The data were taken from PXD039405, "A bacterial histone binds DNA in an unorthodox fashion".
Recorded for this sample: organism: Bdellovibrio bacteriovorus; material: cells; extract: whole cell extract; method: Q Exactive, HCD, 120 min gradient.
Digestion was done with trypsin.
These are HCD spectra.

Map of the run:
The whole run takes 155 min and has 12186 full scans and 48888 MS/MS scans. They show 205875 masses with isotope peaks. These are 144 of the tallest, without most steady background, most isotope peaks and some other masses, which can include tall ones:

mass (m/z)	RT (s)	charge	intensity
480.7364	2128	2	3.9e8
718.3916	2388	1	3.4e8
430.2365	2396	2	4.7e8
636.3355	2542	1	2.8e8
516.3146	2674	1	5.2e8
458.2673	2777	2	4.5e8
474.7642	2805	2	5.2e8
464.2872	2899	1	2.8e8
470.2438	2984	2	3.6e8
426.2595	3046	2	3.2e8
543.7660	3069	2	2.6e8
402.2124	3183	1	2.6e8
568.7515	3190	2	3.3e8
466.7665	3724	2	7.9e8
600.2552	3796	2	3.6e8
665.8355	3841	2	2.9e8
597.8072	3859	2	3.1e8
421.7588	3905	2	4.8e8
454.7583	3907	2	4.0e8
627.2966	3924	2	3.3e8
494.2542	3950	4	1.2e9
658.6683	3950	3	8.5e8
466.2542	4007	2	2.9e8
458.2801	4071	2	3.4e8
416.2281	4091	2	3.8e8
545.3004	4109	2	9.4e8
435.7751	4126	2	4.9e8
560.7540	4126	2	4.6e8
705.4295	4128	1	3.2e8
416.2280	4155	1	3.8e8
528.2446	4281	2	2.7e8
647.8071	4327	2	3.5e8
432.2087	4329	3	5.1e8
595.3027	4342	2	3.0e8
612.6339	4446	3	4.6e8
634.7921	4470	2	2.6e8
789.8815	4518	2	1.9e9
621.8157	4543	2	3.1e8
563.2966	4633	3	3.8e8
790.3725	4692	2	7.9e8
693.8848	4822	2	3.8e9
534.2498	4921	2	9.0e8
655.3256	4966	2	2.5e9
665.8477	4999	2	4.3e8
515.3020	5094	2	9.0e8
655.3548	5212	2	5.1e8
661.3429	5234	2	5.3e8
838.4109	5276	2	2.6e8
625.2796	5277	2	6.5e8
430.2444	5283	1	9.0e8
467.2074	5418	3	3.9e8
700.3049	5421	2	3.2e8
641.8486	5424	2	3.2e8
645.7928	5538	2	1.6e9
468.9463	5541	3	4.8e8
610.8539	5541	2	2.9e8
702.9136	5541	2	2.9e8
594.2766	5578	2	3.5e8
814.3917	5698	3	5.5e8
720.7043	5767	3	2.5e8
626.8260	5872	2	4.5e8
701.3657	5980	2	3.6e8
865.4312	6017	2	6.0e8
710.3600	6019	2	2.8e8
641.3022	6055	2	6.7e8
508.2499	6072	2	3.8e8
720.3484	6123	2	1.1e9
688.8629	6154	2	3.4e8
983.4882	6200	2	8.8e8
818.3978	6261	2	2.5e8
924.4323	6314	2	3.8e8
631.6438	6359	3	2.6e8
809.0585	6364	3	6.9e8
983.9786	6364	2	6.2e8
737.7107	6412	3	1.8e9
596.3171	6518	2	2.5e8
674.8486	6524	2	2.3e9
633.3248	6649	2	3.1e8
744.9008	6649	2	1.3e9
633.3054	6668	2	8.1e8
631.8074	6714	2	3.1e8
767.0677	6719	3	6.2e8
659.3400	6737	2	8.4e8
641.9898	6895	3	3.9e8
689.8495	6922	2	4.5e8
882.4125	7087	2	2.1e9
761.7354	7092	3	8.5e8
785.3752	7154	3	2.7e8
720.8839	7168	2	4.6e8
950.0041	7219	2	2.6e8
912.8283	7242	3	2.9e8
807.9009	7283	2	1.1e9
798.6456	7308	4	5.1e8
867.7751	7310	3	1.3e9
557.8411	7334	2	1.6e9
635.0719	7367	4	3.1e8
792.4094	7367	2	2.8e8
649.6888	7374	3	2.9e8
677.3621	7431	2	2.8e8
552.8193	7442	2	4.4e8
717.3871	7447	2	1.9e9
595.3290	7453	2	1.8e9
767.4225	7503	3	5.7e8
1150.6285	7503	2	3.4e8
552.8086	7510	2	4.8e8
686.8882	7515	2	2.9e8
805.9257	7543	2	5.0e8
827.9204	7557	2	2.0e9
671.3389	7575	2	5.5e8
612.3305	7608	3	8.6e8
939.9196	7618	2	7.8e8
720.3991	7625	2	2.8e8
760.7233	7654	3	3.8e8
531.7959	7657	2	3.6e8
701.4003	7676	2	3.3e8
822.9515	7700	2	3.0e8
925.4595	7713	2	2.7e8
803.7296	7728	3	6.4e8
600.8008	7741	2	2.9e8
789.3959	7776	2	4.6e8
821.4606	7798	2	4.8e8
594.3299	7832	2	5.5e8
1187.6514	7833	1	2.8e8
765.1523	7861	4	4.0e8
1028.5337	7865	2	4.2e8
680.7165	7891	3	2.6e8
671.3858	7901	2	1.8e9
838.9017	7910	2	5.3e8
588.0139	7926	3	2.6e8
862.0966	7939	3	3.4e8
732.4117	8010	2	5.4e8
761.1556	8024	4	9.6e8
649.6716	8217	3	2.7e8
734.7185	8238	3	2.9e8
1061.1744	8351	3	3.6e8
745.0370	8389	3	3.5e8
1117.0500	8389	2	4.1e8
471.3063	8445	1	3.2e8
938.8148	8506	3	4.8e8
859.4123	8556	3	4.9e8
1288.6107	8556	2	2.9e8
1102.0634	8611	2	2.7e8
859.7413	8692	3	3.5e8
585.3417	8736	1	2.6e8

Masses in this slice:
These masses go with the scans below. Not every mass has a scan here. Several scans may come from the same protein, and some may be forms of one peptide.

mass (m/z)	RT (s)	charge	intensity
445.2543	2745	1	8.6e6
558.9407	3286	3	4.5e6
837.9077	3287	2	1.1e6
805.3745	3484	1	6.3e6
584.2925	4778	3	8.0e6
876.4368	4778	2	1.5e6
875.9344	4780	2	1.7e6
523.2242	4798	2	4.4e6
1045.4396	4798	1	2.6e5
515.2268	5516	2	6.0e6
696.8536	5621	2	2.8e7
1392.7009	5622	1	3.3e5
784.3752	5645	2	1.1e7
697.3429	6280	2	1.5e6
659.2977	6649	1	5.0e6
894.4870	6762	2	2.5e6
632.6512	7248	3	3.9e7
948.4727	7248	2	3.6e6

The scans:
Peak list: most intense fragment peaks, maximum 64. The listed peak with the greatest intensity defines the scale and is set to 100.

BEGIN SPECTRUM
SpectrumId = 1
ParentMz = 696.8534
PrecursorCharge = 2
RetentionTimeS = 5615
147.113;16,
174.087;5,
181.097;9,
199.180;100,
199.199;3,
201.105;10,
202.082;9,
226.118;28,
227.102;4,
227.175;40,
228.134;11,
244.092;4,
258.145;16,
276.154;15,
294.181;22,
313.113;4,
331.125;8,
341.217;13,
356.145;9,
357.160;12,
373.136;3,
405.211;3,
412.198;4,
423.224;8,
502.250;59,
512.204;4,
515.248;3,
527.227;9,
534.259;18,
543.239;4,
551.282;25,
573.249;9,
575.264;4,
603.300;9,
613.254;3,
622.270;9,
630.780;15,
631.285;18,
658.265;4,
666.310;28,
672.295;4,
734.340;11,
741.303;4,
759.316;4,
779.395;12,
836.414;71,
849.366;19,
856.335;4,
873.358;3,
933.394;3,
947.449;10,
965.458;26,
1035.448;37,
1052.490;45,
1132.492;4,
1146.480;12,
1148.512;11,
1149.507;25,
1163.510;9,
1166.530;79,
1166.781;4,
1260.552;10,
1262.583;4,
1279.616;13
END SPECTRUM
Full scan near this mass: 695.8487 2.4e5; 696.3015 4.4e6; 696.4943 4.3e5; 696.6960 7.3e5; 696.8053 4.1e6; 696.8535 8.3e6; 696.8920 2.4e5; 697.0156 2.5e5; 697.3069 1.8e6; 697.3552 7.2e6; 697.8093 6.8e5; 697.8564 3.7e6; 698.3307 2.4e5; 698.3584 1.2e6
Peptide: ILNSEGLDQEFK
How sure: high
Peak annotations: y1 (147.113) | int NS-CO (174.087) | a2 (199.180) | int NS (202.082) | b2 (227.175) | int LN (228.134) | int DQ (244.092) | y2 (294.181) | int NSE-H2O (313.113) | int NSE (331.125) | b3 (341.217) | int DQE (373.136) | y3-H2O (405.211) | y3 (423.224) | y4-NH3 (534.259) | y4 (551.282) | y5 (666.310) | y6 (779.395) | y7 (836.414) | y8-H2O (947.449) | y8 (965.458) | y9 (1052.490) | y10-H2O (1148.512) | y10-NH3 (1149.507) | y10 (1166.530) | y11-NH3 (1262.583) | y11 (1279.616)
Looks chimeric with: MPQWDMTPEEK [z=2] - y2 (276.154) | b3 (357.160) | y4 (502.250) | b4 (543.239) | y5 (603.300) | b5 (658.265) | y6 (734.340) | y7 (849.366) | y8 (1035.448) | y9 (1163.510) | y10 (1260.552)

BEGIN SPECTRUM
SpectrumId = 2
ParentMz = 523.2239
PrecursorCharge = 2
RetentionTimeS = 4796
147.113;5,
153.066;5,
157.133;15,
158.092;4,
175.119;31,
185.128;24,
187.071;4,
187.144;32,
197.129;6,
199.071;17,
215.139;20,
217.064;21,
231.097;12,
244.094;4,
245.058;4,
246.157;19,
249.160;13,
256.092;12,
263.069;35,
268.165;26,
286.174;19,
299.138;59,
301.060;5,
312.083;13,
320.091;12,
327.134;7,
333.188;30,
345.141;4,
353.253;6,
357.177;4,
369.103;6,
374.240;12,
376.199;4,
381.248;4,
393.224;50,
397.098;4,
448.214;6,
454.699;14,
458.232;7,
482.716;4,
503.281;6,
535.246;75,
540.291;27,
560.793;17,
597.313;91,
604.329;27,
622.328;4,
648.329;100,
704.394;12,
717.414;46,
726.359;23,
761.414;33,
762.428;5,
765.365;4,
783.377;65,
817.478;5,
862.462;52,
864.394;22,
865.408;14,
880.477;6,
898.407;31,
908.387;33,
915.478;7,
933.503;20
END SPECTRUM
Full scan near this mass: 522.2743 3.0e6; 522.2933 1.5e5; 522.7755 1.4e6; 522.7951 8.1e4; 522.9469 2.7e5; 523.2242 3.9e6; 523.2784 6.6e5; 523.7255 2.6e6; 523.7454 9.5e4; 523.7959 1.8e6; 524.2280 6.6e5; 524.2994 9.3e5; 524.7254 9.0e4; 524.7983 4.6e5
Peptide: M[Oxidation]DGEGFFAR
How sure: high
Peak annotations: y1-NH3 (158.092) | y1 (175.119) | b2-CH4SO (199.071) | int GEG (244.094) | b2-H2O (245.058) | y2 (246.157) | b3-CH4SO (256.092) | b2 (263.069) | b3 (320.091) | y3-NH3 (376.199) | y3 (393.224) | y4 (540.291) | y5 (597.313) | y6 (726.359) | y7-H2O (765.365) | y7 (783.377) | y8 (898.407)
Looks chimeric with: LATLLSDASR [z=2] - b2 (185.128) | b3 (286.174) | y3 (333.188) | y4 (448.214) | y5 (535.246) | y6 (648.329) | y7 (761.414) | y8 (862.462) | y9 (933.503)

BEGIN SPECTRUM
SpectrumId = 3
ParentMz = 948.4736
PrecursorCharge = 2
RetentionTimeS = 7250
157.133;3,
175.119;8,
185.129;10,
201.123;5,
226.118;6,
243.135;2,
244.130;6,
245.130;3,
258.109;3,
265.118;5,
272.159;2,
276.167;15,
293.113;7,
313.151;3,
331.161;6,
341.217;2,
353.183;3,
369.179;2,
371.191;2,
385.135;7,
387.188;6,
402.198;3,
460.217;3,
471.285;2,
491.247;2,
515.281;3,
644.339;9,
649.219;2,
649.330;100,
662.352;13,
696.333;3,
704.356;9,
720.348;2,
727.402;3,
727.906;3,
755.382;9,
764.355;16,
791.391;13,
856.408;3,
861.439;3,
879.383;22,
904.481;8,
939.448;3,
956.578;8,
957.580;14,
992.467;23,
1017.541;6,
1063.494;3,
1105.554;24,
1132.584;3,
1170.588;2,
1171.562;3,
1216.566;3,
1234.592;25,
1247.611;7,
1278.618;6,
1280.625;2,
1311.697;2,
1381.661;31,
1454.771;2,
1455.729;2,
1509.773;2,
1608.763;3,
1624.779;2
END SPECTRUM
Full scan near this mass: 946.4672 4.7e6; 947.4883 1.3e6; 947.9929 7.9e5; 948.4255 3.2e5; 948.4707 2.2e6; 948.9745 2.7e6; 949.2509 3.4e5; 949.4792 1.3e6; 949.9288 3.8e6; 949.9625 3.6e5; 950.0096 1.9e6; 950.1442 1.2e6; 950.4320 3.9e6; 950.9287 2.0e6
Peptide: IASDKFELLDDPFETR
How sure: low
Close rivals: IASDKFELIDDPFETR (low)
Peak annotations (best match): a2 (157.133) | y1 (175.119) | b2 (185.129) | int EL (243.135) | int DK (244.130) | int PF (245.130) | b3 (272.159) | y2 (276.167) | int SDK-H2O (313.151) | int SDK (331.161) | b4-H2O (369.179) | b4 (387.188) | int ASDK (402.198) | b5 (515.281) | b6-H2O (644.339) | y5 (649.330) | b6 (662.352) | y12^2 (755.382) | y6 (764.355) | b7 (791.391) | y14^2 (856.408) | y7 (879.383) | b8 (904.481) | y8 (992.467) | y9 (1105.554) | b10 (1132.584) | y10 (1234.592) | b11 (1247.611) | y11 (1381.661) | y12 (1509.773) | y13 (1624.779)

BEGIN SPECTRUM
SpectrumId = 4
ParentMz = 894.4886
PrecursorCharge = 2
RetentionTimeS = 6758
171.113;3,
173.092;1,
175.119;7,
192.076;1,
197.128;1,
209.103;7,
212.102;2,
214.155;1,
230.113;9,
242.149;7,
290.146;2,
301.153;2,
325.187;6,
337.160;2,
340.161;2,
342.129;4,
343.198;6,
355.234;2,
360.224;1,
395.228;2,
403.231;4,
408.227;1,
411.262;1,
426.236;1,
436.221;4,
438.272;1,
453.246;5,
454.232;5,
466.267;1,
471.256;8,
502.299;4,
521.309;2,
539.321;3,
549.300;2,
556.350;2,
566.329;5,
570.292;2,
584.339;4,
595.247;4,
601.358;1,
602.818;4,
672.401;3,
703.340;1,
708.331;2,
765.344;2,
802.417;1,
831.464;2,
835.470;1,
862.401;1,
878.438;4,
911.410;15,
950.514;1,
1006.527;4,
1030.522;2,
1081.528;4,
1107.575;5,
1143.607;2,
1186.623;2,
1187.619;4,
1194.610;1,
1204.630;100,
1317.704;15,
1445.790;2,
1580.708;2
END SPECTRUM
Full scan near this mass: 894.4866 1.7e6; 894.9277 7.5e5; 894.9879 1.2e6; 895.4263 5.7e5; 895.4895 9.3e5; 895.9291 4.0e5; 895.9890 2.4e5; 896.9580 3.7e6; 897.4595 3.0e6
Peptide: LGATQLPTGNYAVVIDR
How sure: high
Peak annotations: b2 (171.113) | int AT (173.092) | y1 (175.119) | int TQ-H2O (212.102) | a3 (214.155) | int TQ (230.113) | b3 (242.149) | y2 (290.146) | int ATQ (301.153) | b4-H2O (325.187) | b4 (343.198) | y3 (403.231) | b5-H2O (453.246) | b5-NH3 (454.232) | b5 (471.256) | y4 (502.299) | b6-H2O (566.329) | b6 (584.339) | y5 (601.358) | y11^2 (602.818) | y6 (672.401) | y7 (835.470) | y9 (1006.527) | y10 (1107.575) | y11-H2O (1186.623) | b12 (1187.619) | y11 (1204.630) | y12 (1317.704) | y13 (1445.790)
Looks chimeric with: AHQEELGIPEDFFEK [z=2] - b2 (209.103) | b3 (337.160) | y4 (570.292) | b5 (595.247) | b6 (708.331) | b8 (878.438) | y7 (911.410) | y10 (1194.610)

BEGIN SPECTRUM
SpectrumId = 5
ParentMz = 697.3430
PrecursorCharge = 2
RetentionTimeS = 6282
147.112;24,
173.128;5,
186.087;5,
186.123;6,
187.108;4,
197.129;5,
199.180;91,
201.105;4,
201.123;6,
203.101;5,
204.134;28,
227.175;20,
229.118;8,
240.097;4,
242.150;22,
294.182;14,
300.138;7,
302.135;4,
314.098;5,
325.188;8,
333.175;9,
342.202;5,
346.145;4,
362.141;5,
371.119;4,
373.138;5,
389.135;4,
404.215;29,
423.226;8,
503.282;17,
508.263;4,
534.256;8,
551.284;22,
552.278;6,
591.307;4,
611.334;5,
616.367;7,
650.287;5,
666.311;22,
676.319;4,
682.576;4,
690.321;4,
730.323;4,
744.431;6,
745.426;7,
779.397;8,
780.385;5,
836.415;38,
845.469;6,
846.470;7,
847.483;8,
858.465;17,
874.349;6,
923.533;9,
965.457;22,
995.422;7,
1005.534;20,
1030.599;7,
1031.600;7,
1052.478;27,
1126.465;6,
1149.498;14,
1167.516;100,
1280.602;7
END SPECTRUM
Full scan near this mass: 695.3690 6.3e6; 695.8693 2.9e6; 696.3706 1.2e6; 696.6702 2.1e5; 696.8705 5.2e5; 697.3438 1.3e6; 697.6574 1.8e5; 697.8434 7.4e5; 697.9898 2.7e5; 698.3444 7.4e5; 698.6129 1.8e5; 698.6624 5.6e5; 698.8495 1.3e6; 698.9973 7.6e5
Relative to scan 1, this peptide measures about 0.98 Da heavier. The peaks in common include scan 1's y2, y3, y4, y5, y6, y7, y8 and y9. Shifted by that mass: scan 1's b3 to 342.202, y10 to 1167.516, y11 to 1280.602.
Peptide: ILN[Deamidated]SEGLDQEFK
How sure: high
Peak annotations: y1 (147.112) | a2 (199.180) | int LN[Deamidated]-CO (201.123) | b2 (227.175) | int LN[Deamidated] (229.118) | y2 (294.182) | b3 (342.202) | int DQE (373.138) | y3 (423.226) | y4-NH3 (534.256) | y4 (551.284) | y5 (666.311) | y6 (779.397) | y7 (836.415) | y8 (965.457) | y9 (1052.478) | y10-H2O (1149.498) | y10 (1167.516) | y11 (1280.602)

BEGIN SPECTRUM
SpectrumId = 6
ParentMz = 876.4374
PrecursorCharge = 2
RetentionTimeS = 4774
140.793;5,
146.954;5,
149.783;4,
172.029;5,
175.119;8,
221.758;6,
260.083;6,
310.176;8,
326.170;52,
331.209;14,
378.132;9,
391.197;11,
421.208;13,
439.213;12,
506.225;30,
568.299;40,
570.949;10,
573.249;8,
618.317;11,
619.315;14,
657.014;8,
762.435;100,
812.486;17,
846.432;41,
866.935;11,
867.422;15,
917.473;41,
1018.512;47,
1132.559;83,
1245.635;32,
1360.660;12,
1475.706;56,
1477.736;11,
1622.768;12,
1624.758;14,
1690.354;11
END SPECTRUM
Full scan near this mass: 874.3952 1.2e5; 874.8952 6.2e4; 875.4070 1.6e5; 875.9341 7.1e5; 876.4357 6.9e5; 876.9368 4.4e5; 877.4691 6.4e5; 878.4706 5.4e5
Peptide: KFDDINTAEVTGEGVR selected as M+1
How sure: high
Peak annotations: y1 (175.119) | y3 (331.209) | int FDD (378.132) | b3 (391.197) | b4 (506.225) | y6 (618.317) | b5 (619.315) | y8 (846.432) | parent-H2O^2 (866.935) | parent-NH3^2 (867.422) | y9 (917.473) | y10 (1018.512) | y11 (1132.559) | y12 (1245.635) | y13 (1360.660) | y14 (1475.706) | y15 (1622.768)

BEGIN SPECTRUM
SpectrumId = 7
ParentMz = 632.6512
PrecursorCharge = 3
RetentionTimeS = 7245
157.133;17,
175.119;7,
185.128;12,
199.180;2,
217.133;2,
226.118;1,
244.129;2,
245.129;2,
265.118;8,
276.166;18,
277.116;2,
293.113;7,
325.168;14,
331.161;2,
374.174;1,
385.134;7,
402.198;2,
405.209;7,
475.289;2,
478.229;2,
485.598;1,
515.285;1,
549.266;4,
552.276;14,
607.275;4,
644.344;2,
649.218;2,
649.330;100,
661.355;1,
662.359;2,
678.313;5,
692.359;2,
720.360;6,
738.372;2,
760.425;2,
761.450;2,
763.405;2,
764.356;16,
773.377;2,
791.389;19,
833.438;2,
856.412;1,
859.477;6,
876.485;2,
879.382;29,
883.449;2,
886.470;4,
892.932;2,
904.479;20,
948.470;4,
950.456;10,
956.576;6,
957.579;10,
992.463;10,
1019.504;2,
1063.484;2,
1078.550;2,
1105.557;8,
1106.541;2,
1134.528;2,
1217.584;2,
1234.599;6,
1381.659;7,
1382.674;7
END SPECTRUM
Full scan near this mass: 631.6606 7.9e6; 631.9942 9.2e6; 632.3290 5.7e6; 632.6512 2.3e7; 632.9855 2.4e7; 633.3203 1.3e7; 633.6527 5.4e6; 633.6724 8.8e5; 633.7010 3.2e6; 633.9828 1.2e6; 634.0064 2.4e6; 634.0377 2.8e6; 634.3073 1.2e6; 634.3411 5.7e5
Peptide: IASDKFELLDDPFETR
How sure: low
Close rivals: IASDKFELIDDPFETR (low)
Peak annotations (best match): a2 (157.133) | y1 (175.119) | b2 (185.128) | int PF-CO (217.133) | int DK (244.129) | int PF (245.129) | y2 (276.166) | int FE (277.116) | y5^2 (325.168) | int SDK (331.161) | y6-NH3^2 (374.174) | int ASDK (402.198) | y3 (405.209) | int SDKF (478.229) | b5 (515.285) | y4 (552.276) | b6-H2O (644.344) | y5 (649.330) | y6 (764.356) | b7-H2O (773.377) | b7 (791.389) | y14^2 (856.412) | a8 (876.485) | y7 (879.382) | b8-H2O (886.470) | b8 (904.479) | parent^2 (948.470) | y8 (992.463) | y9 (1105.557) | y10 (1234.599) | y11 (1381.659) | y11 13C (1382.674)

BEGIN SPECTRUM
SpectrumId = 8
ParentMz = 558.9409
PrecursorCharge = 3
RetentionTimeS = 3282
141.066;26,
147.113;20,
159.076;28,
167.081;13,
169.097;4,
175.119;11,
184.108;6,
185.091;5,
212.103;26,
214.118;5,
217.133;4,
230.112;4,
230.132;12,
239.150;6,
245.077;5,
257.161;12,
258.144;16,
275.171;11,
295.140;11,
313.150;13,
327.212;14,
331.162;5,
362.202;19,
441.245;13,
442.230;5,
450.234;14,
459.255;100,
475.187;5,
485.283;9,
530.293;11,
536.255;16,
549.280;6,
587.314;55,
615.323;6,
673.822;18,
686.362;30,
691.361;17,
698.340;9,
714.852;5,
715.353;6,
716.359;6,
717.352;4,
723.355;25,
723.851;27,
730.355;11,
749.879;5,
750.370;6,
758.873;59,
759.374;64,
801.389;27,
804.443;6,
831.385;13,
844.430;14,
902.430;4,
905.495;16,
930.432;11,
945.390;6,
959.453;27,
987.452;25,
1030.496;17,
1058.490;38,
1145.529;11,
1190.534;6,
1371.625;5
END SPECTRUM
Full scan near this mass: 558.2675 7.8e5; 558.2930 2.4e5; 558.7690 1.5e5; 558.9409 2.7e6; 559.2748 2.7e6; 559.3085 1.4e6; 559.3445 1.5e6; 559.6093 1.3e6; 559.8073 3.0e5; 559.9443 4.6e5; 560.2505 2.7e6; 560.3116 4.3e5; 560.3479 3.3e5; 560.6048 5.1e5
Peptide: GTAVRPFDDEGAPSQK
How sure: high
Peak annotations: b2-H2O (141.066) | y1 (147.113) | b2 (159.076) | int PS-H2O (167.081) | int AP (169.097) | int PS (185.091) | b3-H2O (212.103) | b3 (230.112) | y4^2 (230.132) | int DE (245.077) | y2-H2O (257.161) | y2-NH3 (258.144) | y2 (275.171) | int PSQ-H2O (295.140) | int PSQ (313.150) | int AVR (327.212) | y3 (362.202) | y4-H2O (441.245) | y4-NH3 (442.230) | y4 (459.255) | b5 (485.283) | y5 (530.293) | y6 (587.314) | y12^2 (673.822) | y7-H2O (698.340) | y7 (716.359) | y13^2 (723.355) | y13^2 13C (723.851) | y14^2 (758.873) | y14^2 13C (759.374) | y8 (831.385) | b8 (844.430) | b9 (959.453) | b11 (1145.529) | y11 (1190.534)

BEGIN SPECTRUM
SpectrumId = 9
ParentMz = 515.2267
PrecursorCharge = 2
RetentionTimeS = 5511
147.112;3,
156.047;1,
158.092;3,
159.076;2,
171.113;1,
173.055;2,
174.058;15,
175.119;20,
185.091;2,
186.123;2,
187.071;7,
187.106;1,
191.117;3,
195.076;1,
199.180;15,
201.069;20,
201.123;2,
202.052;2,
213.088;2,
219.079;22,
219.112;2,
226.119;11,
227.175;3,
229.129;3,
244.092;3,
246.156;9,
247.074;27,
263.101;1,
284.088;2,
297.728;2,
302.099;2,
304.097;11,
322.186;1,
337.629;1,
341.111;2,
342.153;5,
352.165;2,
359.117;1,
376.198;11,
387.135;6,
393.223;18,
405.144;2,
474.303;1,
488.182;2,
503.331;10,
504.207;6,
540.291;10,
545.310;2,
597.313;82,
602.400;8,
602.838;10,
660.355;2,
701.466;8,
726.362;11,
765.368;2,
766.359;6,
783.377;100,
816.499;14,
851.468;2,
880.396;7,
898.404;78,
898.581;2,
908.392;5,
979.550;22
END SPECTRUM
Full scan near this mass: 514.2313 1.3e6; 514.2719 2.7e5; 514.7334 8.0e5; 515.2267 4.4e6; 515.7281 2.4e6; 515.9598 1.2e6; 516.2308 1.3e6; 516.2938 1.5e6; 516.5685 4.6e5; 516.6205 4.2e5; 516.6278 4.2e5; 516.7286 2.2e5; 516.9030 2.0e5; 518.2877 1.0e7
Relative to scan 2, this peptide measures about 15.99 Da lighter. Shared peaks include that scan's y1, y2, y3, y4, y5, y6, y7 and y8. Shifted by that mass: that scan's b2 to 247.074, b3 to 304.097.
Peptide: MDGEGFFAR
How sure: high
Peak annotations: y1-NH3 (158.092) | int GE-CO (159.076) | int DG (173.055) | y1 (175.119) | int GE (187.071) | int FA-CO (191.117) | a2 (219.079) | int FA (219.112) | y2-NH3 (229.129) | int GEG (244.092) | y2 (246.156) | b2 (247.074) | int DGE-H2O (284.088) | int DGE (302.099) | b3 (304.097) | int GFF (352.165) | int DGEG (359.117) | y3-NH3 (376.198) | y3 (393.223) | y4 (540.291) | y5 (597.313) | y6 (726.362) | y7-H2O (765.368) | y7 (783.377) | y8-H2O (880.396) | y8 (898.404)

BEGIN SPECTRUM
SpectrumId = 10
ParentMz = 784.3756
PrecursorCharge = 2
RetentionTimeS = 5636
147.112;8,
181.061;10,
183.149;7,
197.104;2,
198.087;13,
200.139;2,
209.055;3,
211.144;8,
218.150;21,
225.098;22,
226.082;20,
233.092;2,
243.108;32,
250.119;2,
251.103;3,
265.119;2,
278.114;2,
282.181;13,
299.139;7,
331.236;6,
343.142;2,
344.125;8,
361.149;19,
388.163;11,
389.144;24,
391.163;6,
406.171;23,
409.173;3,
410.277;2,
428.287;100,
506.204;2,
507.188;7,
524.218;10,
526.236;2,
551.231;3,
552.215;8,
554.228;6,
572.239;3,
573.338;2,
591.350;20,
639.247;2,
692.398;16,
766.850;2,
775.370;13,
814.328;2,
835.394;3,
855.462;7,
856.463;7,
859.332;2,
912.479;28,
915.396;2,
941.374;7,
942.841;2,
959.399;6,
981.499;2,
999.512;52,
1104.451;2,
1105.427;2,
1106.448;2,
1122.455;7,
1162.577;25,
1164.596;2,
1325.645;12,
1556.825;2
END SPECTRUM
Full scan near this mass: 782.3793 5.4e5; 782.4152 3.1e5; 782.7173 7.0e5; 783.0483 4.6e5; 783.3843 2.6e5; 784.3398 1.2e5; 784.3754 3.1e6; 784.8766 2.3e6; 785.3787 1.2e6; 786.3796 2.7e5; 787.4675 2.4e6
Peptide: QNYYSGYTYPLAK
How sure: high
Peak annotations: y1 (147.112) | int PL-CO (183.149) | y2-H2O (200.139) | int PL (211.144) | y2 (218.150) | b2-H2O (225.098) | b2-NH3 (226.082) | int YS-H2O (233.092) | b2 (243.108) | int NY-CO (250.119) | int YS (251.103) | int YT (265.119) | int NY (278.114) | int PLA (282.181) | y3 (331.236) | b3-H2O (388.163) | b3-NH3 (389.144) | b3 (406.171) | int SGYT (409.173) | y4-H2O (410.277) | y4 (428.287) | b4-H2O (551.231) | b4-NH3 (552.215) | y5 (591.350) | b5-NH3 (639.247) | y6 (692.398) | parent-H2O^2 (775.370) | y7 (855.462) | y7 13C (856.463) | b7-NH3 (859.332) | y8 (912.479) | b8-H2O (959.399) | y9-H2O (981.499) | y9 (999.512) | b9-H2O (1122.455) | y10 (1162.577) | y11 (1325.645)

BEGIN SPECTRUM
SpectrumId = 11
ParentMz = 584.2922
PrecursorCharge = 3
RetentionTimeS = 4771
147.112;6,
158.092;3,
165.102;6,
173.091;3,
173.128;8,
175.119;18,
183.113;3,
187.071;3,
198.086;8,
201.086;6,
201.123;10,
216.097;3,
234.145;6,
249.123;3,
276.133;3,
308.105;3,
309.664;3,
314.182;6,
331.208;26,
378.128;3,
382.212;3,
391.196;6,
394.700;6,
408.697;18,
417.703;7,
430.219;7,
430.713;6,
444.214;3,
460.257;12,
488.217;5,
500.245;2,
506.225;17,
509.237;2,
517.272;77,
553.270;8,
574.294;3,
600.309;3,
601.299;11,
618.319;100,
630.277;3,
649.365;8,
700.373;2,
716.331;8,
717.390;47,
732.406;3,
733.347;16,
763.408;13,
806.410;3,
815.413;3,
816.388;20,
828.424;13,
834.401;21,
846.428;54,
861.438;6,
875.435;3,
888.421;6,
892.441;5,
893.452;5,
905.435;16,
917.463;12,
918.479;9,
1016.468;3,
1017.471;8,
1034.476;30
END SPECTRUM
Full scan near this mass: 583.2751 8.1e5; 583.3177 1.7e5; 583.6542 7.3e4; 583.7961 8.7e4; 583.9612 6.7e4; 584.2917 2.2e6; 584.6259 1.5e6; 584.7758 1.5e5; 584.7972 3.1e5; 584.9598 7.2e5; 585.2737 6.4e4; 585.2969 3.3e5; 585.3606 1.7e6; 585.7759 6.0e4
Peptide: KFDDINTAEVTGEGVR
How sure: high
Peak annotations: y1-NH3 (158.092) | int TA (173.091) | int VT-CO (173.128) | y1 (175.119) | int VT-H2O (183.113) | int GE (187.071) | int NT-H2O (198.086) | int AE (201.086) | int VT (201.123) | int NT (216.097) | y6^2 (309.664) | y3-NH3 (314.182) | y3 (331.208) | int FDD (378.128) | b3 (391.196) | b7-H2O^2 (408.697) | b7^2 (417.703) | b8-H2O^2 (444.214) | y4 (460.257) | b4-H2O (488.217) | y5-NH3 (500.245) | b4 (506.225) | y5 (517.272) | y6-H2O (600.309) | b5-H2O (601.299) | y6 (618.319) | b6-NH3 (716.331) | y7 (717.390) | b6 (733.347) | b7-H2O (816.388) | y8-H2O (828.424) | b7 (834.401) | y8 (846.428) | b8 (905.435) | y9 (917.463) | b9-H2O (1016.468) | b9 (1034.476)

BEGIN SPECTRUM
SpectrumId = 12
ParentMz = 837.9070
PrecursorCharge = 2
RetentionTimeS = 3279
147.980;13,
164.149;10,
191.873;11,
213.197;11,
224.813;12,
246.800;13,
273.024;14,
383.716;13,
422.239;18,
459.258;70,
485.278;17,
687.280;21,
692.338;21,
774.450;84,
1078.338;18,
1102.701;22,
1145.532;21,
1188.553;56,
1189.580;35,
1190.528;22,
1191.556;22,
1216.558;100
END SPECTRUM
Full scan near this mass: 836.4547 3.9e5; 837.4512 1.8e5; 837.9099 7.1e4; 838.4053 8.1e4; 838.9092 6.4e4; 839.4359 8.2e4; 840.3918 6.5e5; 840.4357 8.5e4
Same neutral mass as scan 8, at another charge and at about the same time. Shared peaks include scan 8's b5, b11, y4 and y11.
Peptide: GTAVRPFDDEGAPSQK
How sure: low
Peak annotations: y4 (459.258) | b5 (485.278) | b11 (1145.532) | y11 (1190.528) | b12 (1216.558)

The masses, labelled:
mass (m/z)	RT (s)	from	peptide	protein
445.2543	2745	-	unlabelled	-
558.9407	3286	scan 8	GTAVRPFDDEGAPSQK	pmbA
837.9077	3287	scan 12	GTAVRPFDDEGAPSQK (uncertain)	pmbA, if the peptide is right
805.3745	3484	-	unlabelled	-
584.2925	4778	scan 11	KFDDINTAEVTGEGVR	pmbA
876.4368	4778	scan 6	KFDDINTAEVTGEGVR selected as M+1	pmbA
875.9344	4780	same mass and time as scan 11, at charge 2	KFDDINTAEVTGEGVR	pmbA
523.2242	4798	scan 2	M[Oxidation]DGEGFFAR	pmbA
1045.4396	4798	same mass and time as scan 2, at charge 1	M[Oxidation]DGEGFFAR	pmbA
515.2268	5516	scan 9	MDGEGFFAR	pmbA
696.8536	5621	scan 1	ILNSEGLDQEFK	pmbA
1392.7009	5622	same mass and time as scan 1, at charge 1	ILNSEGLDQEFK	pmbA
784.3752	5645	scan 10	QNYYSGYTYPLAK	pmbA
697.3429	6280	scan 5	ILN[Deamidated]SEGLDQEFK	pmbA
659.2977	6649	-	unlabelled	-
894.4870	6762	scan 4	LGATQLPTGNYAVVIDR	pmbA
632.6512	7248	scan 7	IASDKFELLDDPFETR (I or L uncertain)	pmbA
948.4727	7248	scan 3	IASDKFELLDDPFETR (I or L uncertain)	pmbA

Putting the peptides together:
- Scans 1, 2, 3, 4, 5, 6, 7, 8, 9, 10 and 11: 7 peptides of Putative inactivated Zn-dependent peptidase, PMBA ortholog (pmbA, Q6MPA0). These scans cover residues 157-181, 188-212, 218-234 and 268-299 of its 447 residues. Scan 12 may belong here too.